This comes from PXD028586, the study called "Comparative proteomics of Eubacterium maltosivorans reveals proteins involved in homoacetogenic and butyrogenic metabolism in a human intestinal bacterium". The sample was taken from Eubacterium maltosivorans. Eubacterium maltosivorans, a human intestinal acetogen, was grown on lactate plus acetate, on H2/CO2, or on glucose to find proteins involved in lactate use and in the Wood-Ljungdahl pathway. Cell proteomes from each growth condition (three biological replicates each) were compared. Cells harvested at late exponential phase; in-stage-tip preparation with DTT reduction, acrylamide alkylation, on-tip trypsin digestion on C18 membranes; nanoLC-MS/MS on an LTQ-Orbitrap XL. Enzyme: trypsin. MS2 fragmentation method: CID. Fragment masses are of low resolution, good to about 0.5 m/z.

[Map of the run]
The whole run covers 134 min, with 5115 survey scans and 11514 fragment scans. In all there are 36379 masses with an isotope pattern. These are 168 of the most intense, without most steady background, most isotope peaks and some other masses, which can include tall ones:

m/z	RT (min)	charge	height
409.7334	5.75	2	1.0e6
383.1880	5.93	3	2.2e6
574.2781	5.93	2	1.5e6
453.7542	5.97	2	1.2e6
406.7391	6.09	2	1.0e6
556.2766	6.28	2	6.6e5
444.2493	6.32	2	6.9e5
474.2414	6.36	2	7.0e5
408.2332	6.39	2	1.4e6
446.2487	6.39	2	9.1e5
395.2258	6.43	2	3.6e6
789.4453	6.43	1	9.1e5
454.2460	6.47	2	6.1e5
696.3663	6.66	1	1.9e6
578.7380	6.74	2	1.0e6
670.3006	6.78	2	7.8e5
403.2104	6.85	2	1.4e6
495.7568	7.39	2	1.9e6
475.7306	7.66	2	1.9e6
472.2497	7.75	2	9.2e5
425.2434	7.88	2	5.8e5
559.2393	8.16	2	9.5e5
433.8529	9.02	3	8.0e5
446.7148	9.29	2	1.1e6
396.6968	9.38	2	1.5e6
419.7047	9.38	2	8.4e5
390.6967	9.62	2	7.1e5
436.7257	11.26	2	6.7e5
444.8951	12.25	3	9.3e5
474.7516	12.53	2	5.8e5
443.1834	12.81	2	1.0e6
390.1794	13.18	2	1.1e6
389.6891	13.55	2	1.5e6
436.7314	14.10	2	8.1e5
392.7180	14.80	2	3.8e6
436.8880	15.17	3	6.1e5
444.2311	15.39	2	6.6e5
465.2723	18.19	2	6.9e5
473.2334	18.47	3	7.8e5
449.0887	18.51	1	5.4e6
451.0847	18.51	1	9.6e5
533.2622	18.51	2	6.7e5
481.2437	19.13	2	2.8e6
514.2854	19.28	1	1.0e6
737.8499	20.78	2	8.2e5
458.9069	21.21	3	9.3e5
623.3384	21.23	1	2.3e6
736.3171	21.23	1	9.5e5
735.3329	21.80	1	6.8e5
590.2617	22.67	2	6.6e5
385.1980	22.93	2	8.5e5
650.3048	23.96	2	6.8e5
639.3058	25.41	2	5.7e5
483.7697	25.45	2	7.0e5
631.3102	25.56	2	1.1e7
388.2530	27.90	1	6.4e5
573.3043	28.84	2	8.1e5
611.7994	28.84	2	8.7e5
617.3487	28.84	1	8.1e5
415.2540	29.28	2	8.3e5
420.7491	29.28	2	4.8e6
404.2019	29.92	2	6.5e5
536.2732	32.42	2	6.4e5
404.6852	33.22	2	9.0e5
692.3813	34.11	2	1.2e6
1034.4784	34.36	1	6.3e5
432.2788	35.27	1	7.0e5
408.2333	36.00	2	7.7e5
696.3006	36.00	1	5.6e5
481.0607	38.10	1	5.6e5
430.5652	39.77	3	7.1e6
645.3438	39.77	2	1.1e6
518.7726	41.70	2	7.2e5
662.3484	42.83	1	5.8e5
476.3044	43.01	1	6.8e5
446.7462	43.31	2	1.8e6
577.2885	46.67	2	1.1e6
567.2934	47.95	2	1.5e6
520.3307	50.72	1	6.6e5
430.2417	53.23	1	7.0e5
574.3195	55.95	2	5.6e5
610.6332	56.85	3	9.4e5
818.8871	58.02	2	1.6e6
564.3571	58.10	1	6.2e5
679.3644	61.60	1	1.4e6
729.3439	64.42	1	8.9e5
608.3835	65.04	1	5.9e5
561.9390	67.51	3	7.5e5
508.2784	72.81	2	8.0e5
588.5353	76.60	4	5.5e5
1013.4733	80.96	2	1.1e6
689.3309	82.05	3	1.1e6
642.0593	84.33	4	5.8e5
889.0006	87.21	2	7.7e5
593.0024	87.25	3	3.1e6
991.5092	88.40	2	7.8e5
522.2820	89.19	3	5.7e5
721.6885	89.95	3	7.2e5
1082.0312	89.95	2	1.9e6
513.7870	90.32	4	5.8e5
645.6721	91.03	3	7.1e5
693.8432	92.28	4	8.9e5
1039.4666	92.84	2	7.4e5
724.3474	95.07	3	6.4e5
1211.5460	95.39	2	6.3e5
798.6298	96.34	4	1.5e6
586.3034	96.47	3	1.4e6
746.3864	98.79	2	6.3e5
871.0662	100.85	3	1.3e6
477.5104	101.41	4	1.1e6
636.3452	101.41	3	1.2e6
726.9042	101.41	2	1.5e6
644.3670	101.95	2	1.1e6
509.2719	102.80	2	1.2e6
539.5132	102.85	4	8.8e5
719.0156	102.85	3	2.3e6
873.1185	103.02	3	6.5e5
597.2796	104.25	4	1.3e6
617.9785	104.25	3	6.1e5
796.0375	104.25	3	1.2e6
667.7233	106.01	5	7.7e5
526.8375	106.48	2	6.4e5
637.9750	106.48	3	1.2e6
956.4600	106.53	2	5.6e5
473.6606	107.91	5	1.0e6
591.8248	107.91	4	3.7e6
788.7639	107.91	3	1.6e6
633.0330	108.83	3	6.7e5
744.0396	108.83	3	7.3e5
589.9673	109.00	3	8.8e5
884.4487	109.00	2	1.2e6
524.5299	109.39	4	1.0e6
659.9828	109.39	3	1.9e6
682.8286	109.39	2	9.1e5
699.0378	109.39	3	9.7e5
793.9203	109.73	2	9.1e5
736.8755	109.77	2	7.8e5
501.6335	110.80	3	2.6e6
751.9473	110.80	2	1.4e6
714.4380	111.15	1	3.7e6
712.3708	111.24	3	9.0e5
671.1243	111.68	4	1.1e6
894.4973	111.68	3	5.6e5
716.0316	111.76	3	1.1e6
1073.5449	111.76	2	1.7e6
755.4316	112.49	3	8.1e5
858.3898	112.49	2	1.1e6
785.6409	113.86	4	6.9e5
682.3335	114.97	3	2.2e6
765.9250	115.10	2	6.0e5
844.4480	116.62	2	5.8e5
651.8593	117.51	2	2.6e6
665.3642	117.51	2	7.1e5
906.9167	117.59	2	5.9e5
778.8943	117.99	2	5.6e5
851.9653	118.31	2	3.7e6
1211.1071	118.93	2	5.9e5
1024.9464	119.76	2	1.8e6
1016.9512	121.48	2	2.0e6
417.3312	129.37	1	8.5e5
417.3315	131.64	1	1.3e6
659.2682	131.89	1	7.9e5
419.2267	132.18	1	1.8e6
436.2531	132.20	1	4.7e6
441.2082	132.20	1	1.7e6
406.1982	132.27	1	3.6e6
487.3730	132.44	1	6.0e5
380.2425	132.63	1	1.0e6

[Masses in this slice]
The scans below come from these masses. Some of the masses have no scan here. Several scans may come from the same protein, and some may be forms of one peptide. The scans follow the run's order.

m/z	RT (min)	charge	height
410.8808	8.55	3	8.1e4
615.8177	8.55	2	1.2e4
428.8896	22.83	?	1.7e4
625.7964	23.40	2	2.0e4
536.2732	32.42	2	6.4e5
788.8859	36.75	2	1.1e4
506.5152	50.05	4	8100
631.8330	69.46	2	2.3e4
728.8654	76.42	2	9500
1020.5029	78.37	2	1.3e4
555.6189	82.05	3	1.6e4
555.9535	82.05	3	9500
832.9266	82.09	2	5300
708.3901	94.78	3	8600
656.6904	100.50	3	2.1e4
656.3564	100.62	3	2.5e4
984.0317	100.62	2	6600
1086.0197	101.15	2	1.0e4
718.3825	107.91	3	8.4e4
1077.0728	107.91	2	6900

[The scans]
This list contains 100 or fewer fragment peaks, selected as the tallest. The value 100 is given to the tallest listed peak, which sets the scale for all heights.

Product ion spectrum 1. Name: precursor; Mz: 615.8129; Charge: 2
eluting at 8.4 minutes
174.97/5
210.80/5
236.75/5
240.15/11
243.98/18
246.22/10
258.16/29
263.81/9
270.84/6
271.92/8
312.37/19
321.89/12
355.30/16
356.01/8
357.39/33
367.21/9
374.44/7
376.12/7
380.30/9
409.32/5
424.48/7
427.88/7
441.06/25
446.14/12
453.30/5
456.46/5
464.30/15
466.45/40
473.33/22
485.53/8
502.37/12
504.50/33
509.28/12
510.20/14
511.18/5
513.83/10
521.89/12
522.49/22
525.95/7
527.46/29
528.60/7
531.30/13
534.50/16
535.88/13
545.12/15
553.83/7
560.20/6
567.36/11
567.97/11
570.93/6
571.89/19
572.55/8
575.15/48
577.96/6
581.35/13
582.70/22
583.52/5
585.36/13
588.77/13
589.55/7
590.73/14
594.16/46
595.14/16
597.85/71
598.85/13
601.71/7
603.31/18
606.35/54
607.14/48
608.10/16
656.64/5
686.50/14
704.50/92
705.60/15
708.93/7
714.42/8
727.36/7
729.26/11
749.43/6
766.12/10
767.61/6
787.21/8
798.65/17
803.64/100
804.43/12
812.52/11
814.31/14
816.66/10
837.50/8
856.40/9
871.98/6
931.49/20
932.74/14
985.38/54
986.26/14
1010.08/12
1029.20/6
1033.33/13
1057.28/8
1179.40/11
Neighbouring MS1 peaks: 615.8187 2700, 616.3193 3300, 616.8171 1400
Marked peaks: 246.22 y2 +AR, 504.50 y4 +EE, 575.15 y5 +A, 704.50 y6 +E, 803.64 y7 +V, 931.49 y8 +K, 466.45 y8²⁺, 527.46 b5, 656.64 b6 +E, 727.36 b7 +A, 856.40 b8 +E, 985.38 b9 +E, 606.35 p-H2O²⁺, 528.60 b5 M+1, 705.60 y6 M+1, 986.26 b9 M+1
Call: AVEKVEAEEAR [0.90]
Source protein: PTS fructose transporter subunit IIC (CPZ25_008755, A0A4P9C9J8)

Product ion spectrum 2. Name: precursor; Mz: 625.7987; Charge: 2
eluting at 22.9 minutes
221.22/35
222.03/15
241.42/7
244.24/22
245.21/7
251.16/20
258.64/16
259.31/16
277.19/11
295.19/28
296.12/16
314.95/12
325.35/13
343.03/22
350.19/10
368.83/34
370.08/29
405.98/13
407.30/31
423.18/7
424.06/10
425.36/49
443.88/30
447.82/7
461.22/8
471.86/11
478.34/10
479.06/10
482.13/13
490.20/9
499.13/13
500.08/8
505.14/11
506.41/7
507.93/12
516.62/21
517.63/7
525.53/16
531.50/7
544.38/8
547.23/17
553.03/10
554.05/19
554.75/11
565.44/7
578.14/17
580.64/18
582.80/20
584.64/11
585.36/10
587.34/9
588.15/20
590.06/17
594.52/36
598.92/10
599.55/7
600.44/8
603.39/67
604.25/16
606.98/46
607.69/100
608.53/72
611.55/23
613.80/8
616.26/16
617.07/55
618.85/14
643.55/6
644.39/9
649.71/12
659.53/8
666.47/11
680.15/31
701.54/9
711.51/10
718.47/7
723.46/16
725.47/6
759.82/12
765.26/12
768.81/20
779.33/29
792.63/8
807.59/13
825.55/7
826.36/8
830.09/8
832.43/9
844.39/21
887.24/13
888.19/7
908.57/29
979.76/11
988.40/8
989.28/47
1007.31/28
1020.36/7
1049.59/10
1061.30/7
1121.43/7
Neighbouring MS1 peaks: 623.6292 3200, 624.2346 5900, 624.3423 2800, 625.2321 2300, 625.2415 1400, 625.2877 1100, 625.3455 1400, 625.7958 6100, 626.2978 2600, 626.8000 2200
Marked peaks: 244.24 y2 +PK, 407.30 y3 +Y, 565.44 y5 +TG, 680.15 y6 +D, 779.33 y7 +V, 908.57 y8 +E, 1121.43 y11 +AAA, 343.03 b4, 844.39 b9, 1007.31 b10 +Y, 547.23 y5-H2O, 826.36 b9-H2O, 617.07 p-H2O²⁺
Call: EAAAEVDTGYPK [0.99]
Source protein: PTS fructose transporter subunit IIC (CPZ25_008755, A0A4P9C9J8)

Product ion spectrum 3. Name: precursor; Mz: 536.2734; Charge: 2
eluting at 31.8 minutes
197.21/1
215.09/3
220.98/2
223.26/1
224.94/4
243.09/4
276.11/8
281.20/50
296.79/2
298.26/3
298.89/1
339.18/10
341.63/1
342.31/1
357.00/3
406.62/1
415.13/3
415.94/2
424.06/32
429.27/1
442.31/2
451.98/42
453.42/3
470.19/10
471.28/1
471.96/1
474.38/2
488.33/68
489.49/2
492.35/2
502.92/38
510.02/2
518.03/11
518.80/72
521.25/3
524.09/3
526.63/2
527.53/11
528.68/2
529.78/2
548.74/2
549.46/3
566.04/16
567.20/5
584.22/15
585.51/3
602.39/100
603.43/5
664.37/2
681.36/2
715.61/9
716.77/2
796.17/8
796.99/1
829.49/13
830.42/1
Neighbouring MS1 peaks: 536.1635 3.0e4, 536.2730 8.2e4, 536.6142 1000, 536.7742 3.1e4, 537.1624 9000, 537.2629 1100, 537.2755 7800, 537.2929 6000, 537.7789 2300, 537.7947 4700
Marked peaks: 276.11 y2 +TR, 488.33 y4 +PD, 602.39 y5 +N, 715.61 y6 +I, 829.49 y7 +N, 415.13 y7²⁺, 243.09 b2 +EL, 357.00 b3 +N, 470.19 b4 +I, 584.22 b5 +N, 796.17 b7 +PD, 224.94 b2-H2O, 339.18 b3-H2O, 215.09 a2, 442.31 a4, 527.53 p-H2O²⁺, 471.28 b4 M+1, 489.49 y4 M+1, 603.43 y5 M+1, 716.77 y6 M+1, 796.99 b7 M+1, 830.42 y7 M+1
Call: ELNINPDTR [0.99]
Source protein: Small ribosomal subunit protein uS13 (rpsM, A0A4P9C8H4)

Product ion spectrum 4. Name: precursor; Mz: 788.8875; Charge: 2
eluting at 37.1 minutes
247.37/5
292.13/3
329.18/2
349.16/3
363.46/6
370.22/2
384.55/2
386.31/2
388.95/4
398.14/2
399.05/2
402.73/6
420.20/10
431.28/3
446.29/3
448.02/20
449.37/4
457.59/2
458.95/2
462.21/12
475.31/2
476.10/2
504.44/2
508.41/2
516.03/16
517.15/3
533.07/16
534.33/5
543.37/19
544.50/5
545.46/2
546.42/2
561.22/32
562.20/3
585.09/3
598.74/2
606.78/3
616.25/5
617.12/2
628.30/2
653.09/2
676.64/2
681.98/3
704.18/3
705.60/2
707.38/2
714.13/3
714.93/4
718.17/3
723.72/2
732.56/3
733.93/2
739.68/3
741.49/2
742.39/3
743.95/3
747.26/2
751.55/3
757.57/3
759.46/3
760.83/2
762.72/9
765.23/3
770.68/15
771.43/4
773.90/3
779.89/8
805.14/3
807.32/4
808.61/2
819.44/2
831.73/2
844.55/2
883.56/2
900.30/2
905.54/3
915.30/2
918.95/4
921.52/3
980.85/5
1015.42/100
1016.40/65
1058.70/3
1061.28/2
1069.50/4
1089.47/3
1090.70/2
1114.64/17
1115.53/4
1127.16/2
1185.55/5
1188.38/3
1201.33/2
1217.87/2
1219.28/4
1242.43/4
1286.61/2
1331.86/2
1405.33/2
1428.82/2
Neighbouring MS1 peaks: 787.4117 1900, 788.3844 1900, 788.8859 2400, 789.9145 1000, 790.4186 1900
Marked peaks: 1015.42 y10, 1114.64 y11 +V, 1185.55 y12 +A, 462.21 b5, 561.22 b6 +V, 370.22 y4-H2O, 771.43 y8-H2O, 900.30 y9-H2O, 543.37 b6-H2O, 544.50 b6-H2O M+1, 562.20 b6 M+1, 1016.40 y10 M+1, 1115.53 y11 M+1
Call: IGYGAVPEQDASPSGK via the M+1 peak [0.99]
Source protein: Copper-exporting P-type ATPase (CPZ25_004600, A0A2A5TA72)

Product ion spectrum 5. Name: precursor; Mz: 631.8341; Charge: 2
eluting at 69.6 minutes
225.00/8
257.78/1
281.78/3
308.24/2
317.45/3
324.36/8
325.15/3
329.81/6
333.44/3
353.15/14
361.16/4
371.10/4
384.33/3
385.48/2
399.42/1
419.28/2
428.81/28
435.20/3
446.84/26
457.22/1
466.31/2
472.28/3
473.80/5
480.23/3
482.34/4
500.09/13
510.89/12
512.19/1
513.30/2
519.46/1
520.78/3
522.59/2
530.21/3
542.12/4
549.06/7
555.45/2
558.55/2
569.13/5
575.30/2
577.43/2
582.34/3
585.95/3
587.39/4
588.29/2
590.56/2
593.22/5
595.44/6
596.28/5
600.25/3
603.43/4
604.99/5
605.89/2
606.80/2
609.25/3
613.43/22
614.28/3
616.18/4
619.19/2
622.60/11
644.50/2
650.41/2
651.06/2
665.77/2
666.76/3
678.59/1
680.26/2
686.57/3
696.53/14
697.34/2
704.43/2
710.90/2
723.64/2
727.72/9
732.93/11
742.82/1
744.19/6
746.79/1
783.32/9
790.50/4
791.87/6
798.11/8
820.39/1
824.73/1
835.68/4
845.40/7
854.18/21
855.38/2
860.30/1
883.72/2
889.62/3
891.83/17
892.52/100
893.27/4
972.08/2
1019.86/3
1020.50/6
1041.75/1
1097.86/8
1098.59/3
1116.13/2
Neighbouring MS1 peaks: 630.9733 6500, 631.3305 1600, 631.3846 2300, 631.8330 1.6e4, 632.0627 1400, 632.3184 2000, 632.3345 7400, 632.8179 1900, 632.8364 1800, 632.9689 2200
Marked peaks: 317.45 y3 +GLK, 480.23 y4 +Y, 595.44 y5 +D, 696.53 y6 +T, 892.52 y8 +PV, 446.84 y8²⁺, 1020.50 y10 +GA, 510.89 y10²⁺, 371.10 b4, 783.32 b8, 353.15 b4-H2O, 650.41 b7-H2O, 1098.59 b11-H2O, 622.60 p-H2O²⁺, 697.34 y6 M+1
Call: ELGAPVTDYGLK [0.99]
Source protein: Transcriptional regulator (CPZ25_004535, A0A2A5TGD6)

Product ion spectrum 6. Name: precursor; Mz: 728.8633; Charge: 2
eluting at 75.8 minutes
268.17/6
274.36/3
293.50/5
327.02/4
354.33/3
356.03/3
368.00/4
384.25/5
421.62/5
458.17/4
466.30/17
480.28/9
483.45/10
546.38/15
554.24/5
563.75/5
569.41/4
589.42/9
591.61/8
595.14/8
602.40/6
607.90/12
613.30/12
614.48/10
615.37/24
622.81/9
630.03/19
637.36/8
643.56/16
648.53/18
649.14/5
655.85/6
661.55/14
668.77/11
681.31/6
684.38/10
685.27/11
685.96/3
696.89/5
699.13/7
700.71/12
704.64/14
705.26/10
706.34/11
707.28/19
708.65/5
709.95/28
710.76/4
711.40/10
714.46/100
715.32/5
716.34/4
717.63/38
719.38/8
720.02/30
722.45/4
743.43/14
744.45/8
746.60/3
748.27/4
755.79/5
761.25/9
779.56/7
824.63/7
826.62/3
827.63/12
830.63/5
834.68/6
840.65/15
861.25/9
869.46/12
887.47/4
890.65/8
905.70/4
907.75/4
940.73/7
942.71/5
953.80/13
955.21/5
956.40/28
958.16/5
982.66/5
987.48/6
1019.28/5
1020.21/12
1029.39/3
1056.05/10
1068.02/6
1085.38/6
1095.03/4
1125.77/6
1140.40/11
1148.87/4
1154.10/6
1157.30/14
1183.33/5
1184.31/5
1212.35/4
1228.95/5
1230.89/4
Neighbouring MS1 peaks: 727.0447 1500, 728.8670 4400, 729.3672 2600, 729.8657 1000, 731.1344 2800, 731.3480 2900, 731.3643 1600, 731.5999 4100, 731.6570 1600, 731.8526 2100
Marked peaks: 274.36 y2 +VR, 714.46 y6, 827.63 y7 +I, 956.40 y8 +E, 643.56 y11²⁺ +TEV, 700.71 y12²⁺ +N, 743.43 b7, 840.65 b8 +P, 384.25 b4-H2O, 483.45 b5-H2O, 613.30 b6-NH3, 720.02 p-H2O²⁺, 715.32 y6 M+1, 744.45 b7 M+1
Call: GNTEVEIPIDDVR [0.99]
Source protein: Copper-exporting P-type ATPase (CPZ25_004600, A0A2A5TA72)

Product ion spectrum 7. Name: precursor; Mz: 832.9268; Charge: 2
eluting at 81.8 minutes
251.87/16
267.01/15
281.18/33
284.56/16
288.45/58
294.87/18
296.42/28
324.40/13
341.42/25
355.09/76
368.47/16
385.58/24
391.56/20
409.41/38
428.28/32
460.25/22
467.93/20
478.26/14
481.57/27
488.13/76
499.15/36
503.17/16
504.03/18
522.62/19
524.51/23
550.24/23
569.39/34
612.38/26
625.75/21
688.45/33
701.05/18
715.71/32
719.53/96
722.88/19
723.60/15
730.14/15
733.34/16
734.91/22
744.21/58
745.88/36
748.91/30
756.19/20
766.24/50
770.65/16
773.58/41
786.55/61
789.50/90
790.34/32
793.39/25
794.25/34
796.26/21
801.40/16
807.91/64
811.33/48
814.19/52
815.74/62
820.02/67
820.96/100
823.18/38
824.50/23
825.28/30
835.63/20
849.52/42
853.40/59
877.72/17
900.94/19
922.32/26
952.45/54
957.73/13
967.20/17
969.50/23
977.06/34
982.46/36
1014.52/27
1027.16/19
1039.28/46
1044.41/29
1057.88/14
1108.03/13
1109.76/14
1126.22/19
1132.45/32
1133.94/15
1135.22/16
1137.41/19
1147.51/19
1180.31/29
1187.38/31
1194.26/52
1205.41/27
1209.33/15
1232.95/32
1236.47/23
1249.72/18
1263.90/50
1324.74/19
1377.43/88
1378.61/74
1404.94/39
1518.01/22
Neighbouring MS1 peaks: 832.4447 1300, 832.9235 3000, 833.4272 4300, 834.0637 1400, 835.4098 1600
Marked peaks: 288.45 y2 +LR, 460.25 y4 +GD, 688.45 y6 +VE, 789.50 y7 +T, 952.45 y8 +Y, 1324.74 y11 +DEK, 719.53 y12²⁺ +L, 341.42 b3 +NIL, 324.40 b3-NH3, 790.34 y7 M+1
Call: NILDEKYTVEGDLR [0.99]
Source protein: Small ribosomal subunit protein uS13 (rpsM, A0A4P9C8H4)

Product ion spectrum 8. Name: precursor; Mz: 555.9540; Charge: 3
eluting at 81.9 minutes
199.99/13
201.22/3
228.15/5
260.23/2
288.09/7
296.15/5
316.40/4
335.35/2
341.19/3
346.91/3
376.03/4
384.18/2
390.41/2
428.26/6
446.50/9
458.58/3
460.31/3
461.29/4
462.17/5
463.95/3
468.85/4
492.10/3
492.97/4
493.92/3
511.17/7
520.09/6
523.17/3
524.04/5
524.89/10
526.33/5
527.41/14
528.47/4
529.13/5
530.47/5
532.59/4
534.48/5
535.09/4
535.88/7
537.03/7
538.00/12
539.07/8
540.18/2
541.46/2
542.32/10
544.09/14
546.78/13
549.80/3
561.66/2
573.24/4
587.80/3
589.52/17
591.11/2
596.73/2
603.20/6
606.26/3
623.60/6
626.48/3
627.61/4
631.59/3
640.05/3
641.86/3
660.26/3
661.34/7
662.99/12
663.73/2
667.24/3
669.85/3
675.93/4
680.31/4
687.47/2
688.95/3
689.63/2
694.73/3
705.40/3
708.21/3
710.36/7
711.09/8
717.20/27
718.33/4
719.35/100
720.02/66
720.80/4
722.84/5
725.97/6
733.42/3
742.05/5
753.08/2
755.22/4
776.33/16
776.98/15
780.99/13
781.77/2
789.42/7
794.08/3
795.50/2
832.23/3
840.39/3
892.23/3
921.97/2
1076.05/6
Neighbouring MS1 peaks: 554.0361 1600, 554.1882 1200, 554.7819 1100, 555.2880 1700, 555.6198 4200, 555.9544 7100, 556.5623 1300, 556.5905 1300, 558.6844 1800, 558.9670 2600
Marked peaks: 460.31 y4, 589.52 y5 +E, 789.42 y7 +TV, 662.99 y11²⁺, 719.35 y12²⁺ +L, 776.33 y13²⁺ +I, 228.15 b2 +NI, 341.19 b3 +L, 199.99 a2
Call: NILDEKYTVEGDLR via the M+1 peak [0.98]
Source protein: Small ribosomal subunit protein uS13 (rpsM, A0A4P9C8H4)

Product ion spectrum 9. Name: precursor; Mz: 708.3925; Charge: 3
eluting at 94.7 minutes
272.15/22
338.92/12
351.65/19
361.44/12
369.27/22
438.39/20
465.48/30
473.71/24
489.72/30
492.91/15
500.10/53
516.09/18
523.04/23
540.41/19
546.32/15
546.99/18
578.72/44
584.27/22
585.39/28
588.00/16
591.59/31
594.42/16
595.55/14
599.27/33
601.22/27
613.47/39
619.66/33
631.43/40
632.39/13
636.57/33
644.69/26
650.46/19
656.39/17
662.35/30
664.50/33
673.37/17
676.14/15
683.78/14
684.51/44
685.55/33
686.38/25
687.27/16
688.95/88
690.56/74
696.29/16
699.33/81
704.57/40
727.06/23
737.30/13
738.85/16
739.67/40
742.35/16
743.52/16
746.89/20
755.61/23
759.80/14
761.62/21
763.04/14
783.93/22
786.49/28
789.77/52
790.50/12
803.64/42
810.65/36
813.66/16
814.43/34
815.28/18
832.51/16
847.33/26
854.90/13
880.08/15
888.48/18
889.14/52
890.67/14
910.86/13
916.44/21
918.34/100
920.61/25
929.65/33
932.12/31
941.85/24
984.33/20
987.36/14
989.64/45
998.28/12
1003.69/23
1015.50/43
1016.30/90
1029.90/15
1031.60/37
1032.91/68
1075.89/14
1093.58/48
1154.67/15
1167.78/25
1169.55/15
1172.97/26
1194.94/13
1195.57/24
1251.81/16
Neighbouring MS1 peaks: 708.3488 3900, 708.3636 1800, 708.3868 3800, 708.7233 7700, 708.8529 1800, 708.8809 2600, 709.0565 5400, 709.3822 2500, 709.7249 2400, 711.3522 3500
Marked peaks: 546.32 y5, 929.65 y9, 465.48 y9²⁺, 546.99 y10²⁺ +Y, 984.33 y18²⁺, 755.61 b7, 918.34 b8 +Y, 1031.60 b9 +I, 1251.81 b11 +YG, 789.77 b14²⁺ +IGR, 888.48 b16²⁺ +PT, 932.12 b17²⁺ +S, 742.35 y7-NH3
Call: RVEVGLTYIYGIGRPTSNK [0.98]
Source protein: Small ribosomal subunit protein uS13 (rpsM, A0A4P9C8H4)

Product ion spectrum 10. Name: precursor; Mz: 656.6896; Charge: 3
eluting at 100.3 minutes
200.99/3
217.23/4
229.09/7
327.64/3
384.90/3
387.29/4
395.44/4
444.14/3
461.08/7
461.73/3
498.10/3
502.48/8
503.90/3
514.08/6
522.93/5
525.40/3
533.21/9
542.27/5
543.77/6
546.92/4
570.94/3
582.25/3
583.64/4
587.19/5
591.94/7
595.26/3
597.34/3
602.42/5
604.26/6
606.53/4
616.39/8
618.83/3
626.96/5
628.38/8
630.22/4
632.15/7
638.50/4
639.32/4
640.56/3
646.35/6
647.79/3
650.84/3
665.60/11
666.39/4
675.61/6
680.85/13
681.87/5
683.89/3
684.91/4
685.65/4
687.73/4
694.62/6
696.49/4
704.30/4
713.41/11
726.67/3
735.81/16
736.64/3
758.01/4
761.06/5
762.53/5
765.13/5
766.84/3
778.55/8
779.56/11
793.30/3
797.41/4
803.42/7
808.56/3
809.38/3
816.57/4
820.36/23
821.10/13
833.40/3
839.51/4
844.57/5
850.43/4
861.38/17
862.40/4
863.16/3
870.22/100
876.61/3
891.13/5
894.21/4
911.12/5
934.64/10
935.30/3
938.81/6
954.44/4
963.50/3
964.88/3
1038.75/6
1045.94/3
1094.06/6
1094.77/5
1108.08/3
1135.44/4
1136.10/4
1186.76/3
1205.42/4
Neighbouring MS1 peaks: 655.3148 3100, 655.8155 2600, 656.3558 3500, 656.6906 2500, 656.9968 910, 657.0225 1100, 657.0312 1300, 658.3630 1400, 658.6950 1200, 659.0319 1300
Marked peaks: 735.81 y13²⁺, 820.36 y15²⁺ +GL, 870.22 y16²⁺ +V, 934.64 y17²⁺ +E, 229.09 b2 +VE, 762.53 b7, 861.38 y16-H2O²⁺ or y16-NH3²⁺
Call: VEVGLTYIYGIGRPTSNK via the M+1 peak [0.85]; none of these [0.15]
Source protein: Small ribosomal subunit protein uS13 (rpsM, A0A4P9C8H4)

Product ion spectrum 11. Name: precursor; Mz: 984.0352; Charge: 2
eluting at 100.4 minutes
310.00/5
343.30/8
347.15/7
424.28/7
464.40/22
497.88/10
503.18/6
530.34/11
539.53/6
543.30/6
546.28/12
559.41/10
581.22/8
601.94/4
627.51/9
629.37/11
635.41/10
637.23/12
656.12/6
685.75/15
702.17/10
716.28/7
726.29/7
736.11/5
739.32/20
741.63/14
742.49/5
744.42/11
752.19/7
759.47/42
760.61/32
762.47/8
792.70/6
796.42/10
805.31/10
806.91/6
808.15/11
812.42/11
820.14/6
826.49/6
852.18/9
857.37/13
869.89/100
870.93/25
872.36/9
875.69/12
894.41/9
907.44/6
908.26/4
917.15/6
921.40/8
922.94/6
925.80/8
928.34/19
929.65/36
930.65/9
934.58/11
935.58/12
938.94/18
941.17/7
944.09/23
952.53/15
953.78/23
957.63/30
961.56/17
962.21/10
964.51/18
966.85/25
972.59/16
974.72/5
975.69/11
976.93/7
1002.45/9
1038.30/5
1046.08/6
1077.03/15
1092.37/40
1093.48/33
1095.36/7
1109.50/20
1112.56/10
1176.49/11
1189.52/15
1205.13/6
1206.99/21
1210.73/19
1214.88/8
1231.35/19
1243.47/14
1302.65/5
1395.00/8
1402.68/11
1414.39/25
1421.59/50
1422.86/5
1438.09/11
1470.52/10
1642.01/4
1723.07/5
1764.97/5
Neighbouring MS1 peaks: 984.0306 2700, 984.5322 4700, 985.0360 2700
Compared with scan 9, this peptide measures about 156.10 Da lighter. The peaks in common include that scan's y5 and y9. Shifted by that mass: that scan's b8 to 762.47 (b7 here), b9 to 875.69 (b8 here), b11 to 1095.36 (b10 here).
Marked peaks: 546.28 y5, 702.17 y6 +R, 759.47 y7 +G, 872.36 y8 +I, 929.65 y9 +G, 1092.37 y10 +Y, 869.89 y16²⁺, 934.58 y17²⁺ +E, 762.47 b7, 875.69 b8 +I, 1095.36 b10 +YG, 1421.59 b13 +IGR, 726.29 y13-H2O²⁺, 310.00 b3-H2O, 581.22 b6-H2O, 744.42 b7-H2O, 857.37 b8-H2O, 930.65 y9 M+1, 1093.48 y10 M+1
Call: VEVGLTYIYGIGRPTSNK [0.99]
Source protein: Small ribosomal subunit protein uS13 (rpsM, A0A4P9C8H4)

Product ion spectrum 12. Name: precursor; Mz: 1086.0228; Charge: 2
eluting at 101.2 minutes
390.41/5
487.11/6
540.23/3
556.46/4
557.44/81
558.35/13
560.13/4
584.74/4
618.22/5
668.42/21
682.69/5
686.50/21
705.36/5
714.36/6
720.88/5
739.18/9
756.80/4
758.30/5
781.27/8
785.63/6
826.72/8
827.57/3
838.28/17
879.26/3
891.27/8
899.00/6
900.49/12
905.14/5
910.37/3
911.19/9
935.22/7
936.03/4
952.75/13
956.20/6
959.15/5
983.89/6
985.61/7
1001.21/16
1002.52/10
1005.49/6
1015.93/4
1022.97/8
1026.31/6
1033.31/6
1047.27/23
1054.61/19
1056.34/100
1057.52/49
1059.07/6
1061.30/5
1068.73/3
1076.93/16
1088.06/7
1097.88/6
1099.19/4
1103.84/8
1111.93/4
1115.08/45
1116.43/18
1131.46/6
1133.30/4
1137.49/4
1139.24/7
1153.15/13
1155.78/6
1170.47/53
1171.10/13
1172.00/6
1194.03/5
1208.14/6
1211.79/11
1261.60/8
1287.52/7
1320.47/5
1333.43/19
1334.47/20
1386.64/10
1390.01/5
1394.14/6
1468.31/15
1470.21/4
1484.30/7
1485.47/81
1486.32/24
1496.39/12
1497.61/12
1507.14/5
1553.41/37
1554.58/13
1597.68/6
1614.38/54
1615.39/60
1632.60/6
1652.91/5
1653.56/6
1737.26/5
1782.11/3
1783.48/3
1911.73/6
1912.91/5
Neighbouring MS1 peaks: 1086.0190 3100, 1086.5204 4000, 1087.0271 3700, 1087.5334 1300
Marked peaks: 557.44 y5, 959.15 y8 +C[Propionamide]VE, 1056.34 y9 +P, 1170.47 y10 +N, 1333.43 y11 +Y, 1496.39 y12 +Y, 1553.41 y13 +G, 826.72 y14²⁺ +V, 891.27 y15²⁺ +E, 618.22 b5, 838.28 b7 +GY, 1001.21 b8 +Y, 1115.08 b9 +N, 1386.64 b11 +PC[Propionamide], 1485.47 b12 +V, 1614.38 b13 +E, 1911.73 b16 +PAE, 540.23 y5-NH3, 1468.31 b12-NH3, 1076.93 p-H2O²⁺, 558.35 y5 M+1, 1057.52 y9 M+1, 1486.32 b12 M+1, 1554.58 y13 M+1, 1615.39 b13 M+1, 1912.91 b16 M+1
Call: FIEEVGYYNPC[Propionamide]VEPAELK [0.99]
Source protein: Small ribosomal subunit protein bS16 (rpsP, A0A4P9CFH9)

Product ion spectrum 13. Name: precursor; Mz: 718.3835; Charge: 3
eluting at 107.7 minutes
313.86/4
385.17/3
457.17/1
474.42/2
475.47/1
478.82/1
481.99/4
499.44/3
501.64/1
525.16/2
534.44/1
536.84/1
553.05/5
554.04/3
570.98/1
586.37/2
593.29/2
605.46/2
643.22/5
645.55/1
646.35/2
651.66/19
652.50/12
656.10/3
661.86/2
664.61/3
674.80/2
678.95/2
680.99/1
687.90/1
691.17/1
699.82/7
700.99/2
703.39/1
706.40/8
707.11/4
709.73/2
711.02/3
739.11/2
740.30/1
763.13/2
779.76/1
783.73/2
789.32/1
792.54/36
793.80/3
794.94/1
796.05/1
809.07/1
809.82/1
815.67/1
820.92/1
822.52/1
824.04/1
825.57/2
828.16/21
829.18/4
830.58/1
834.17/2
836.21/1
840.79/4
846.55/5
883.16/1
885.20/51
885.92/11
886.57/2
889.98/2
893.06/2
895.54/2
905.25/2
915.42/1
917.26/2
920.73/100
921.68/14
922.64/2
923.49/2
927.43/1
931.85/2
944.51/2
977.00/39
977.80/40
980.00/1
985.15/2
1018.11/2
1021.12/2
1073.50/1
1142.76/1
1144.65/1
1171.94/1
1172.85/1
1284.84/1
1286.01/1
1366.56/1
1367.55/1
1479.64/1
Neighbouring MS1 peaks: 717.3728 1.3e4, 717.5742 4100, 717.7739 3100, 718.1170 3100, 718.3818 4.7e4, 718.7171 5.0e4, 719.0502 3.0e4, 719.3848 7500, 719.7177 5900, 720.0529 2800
Marked peaks: 586.37 y11²⁺, 643.22 y12²⁺ +I, 792.54 y15²⁺ +DAI, 828.16 y16²⁺ +A, 885.20 y17²⁺ +N, 920.73 y18²⁺ +A, 977.00 y19²⁺ +I, 651.66 y19³⁺, 385.17 b4, 499.44 b5 +N, 840.79 b17²⁺
Call: AEIANADAIIVAADKNVPMAR [0.99]
Source protein: PTS fructose transporter subunit IIC (CPZ25_008755, A0A4P9C9J8)

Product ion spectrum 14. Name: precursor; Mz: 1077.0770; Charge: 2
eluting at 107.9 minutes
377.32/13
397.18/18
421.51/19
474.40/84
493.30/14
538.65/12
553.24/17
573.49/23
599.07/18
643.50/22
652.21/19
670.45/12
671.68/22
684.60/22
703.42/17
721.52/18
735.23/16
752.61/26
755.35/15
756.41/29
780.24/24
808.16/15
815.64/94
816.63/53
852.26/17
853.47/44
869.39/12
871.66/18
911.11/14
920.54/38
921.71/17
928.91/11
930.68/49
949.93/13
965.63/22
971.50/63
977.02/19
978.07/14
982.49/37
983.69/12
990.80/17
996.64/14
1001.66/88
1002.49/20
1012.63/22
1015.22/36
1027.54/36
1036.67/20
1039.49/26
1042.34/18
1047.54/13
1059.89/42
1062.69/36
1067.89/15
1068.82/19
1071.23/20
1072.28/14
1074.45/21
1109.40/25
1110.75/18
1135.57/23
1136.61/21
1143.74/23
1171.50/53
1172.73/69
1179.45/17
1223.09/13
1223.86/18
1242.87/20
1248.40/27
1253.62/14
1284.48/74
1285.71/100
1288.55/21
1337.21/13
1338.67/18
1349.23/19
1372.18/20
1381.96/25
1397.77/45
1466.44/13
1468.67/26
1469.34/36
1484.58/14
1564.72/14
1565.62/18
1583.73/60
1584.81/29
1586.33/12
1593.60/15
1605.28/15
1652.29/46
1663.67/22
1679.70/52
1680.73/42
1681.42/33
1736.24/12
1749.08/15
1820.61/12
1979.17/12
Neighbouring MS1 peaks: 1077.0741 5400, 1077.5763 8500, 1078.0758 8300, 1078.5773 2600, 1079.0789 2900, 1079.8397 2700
Marked peaks: 377.32 y3 +MAR, 474.40 y4 +P, 573.49 y5 +V, 815.64 y7 +KN, 930.68 y8 +D, 1001.66 y9 +A, 1171.50 y11 +VA, 1284.48 y12 +I, 1397.77 y13 +I, 1468.67 y14 +A, 735.23 y14²⁺, 1583.73 y15 +D, 920.54 y18²⁺ +ANA, 977.02 y19²⁺ +I, 756.41 b8, 869.39 b9 +I, 982.49 b10 +I, 1338.67 b14, 1679.70 b17 +KNV, 1979.17 b20 +PMA, 553.24 b6-NH3, 852.26 b9-NH3, 1135.57 b12-NH3, 1067.89 p-H2O²⁺, 816.63 y7 M+1, 983.69 b10 M+1, 1002.49 y9 M+1, 1136.61 b12-NH3 M+1, 1584.81 y15 M+1, 1680.73 b17 M+1
Call: AEIANADAIIVAADKNVPMAR [0.99]
Source protein: PTS fructose transporter subunit IIC (CPZ25_008755, A0A4P9C9J8)

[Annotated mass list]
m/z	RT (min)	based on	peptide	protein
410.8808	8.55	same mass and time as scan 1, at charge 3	AVEKVEAEEAR	PTS fructose transporter subunit IIC (A0A4P9C9J8)
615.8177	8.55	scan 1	AVEKVEAEEAR	PTS fructose transporter subunit IIC (A0A4P9C9J8)
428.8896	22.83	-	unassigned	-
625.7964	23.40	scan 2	EAAAEVDTGYPK	PTS fructose transporter subunit IIC (A0A4P9C9J8)
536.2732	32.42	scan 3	ELNINPDTR	rpsM
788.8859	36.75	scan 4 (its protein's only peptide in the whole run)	IGYGAVPEQDASPSGK via the M+1 peak	Copper-exporting P-type ATPase (A0A2A5TA72) (rests on one peptide)
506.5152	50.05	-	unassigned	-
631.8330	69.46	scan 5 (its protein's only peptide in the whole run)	ELGAPVTDYGLK	Transcriptional regulator (A0A2A5TGD6) (rests on one peptide)
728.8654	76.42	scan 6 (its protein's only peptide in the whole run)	GNTEVEIPIDDVR	Copper-exporting P-type ATPase (A0A2A5TA72) (rests on one peptide)
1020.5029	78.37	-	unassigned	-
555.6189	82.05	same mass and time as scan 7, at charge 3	NILDEKYTVEGDLR	rpsM
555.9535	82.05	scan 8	NILDEKYTVEGDLR via the M+1 peak	rpsM
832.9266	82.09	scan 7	NILDEKYTVEGDLR	rpsM
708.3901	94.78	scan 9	RVEVGLTYIYGIGRPTSNK	rpsM
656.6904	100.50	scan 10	VEVGLTYIYGIGRPTSNK via the M+1 peak	rpsM
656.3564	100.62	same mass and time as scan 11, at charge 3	VEVGLTYIYGIGRPTSNK	rpsM
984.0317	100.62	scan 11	VEVGLTYIYGIGRPTSNK	rpsM
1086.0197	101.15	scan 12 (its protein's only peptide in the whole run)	FIEEVGYYNPC[Propionamide]VEPAELK	rpsP (rests on one peptide)
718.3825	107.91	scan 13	AEIANADAIIVAADKNVPMAR	PTS fructose transporter subunit IIC (A0A4P9C9J8)
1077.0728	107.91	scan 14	AEIANADAIIVAADKNVPMAR	PTS fructose transporter subunit IIC (A0A4P9C9J8)

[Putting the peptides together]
- Scans 1, 2, 13 and 14: 3 peptides of PTS fructose transporter subunit IIC (CPZ25_008755, A0A4P9C9J8). These scans cover residues 170-180, 183-194 and 243-263 of its 670 residues.
- Scans 3, 7, 8, 9, 10 and 11: 4 peptides of Small ribosomal subunit protein uS13 (rpsM, A0A4P9C8H4). These scans cover residues 14-32, 36-44 and 58-71 of its 122 residues.
- Scans 4 and 6: 2 peptides of Copper-exporting P-type ATPase (CPZ25_004600, A0A2A5TA72). These scans cover residues 62-77 and 255-267 of its 864 residues.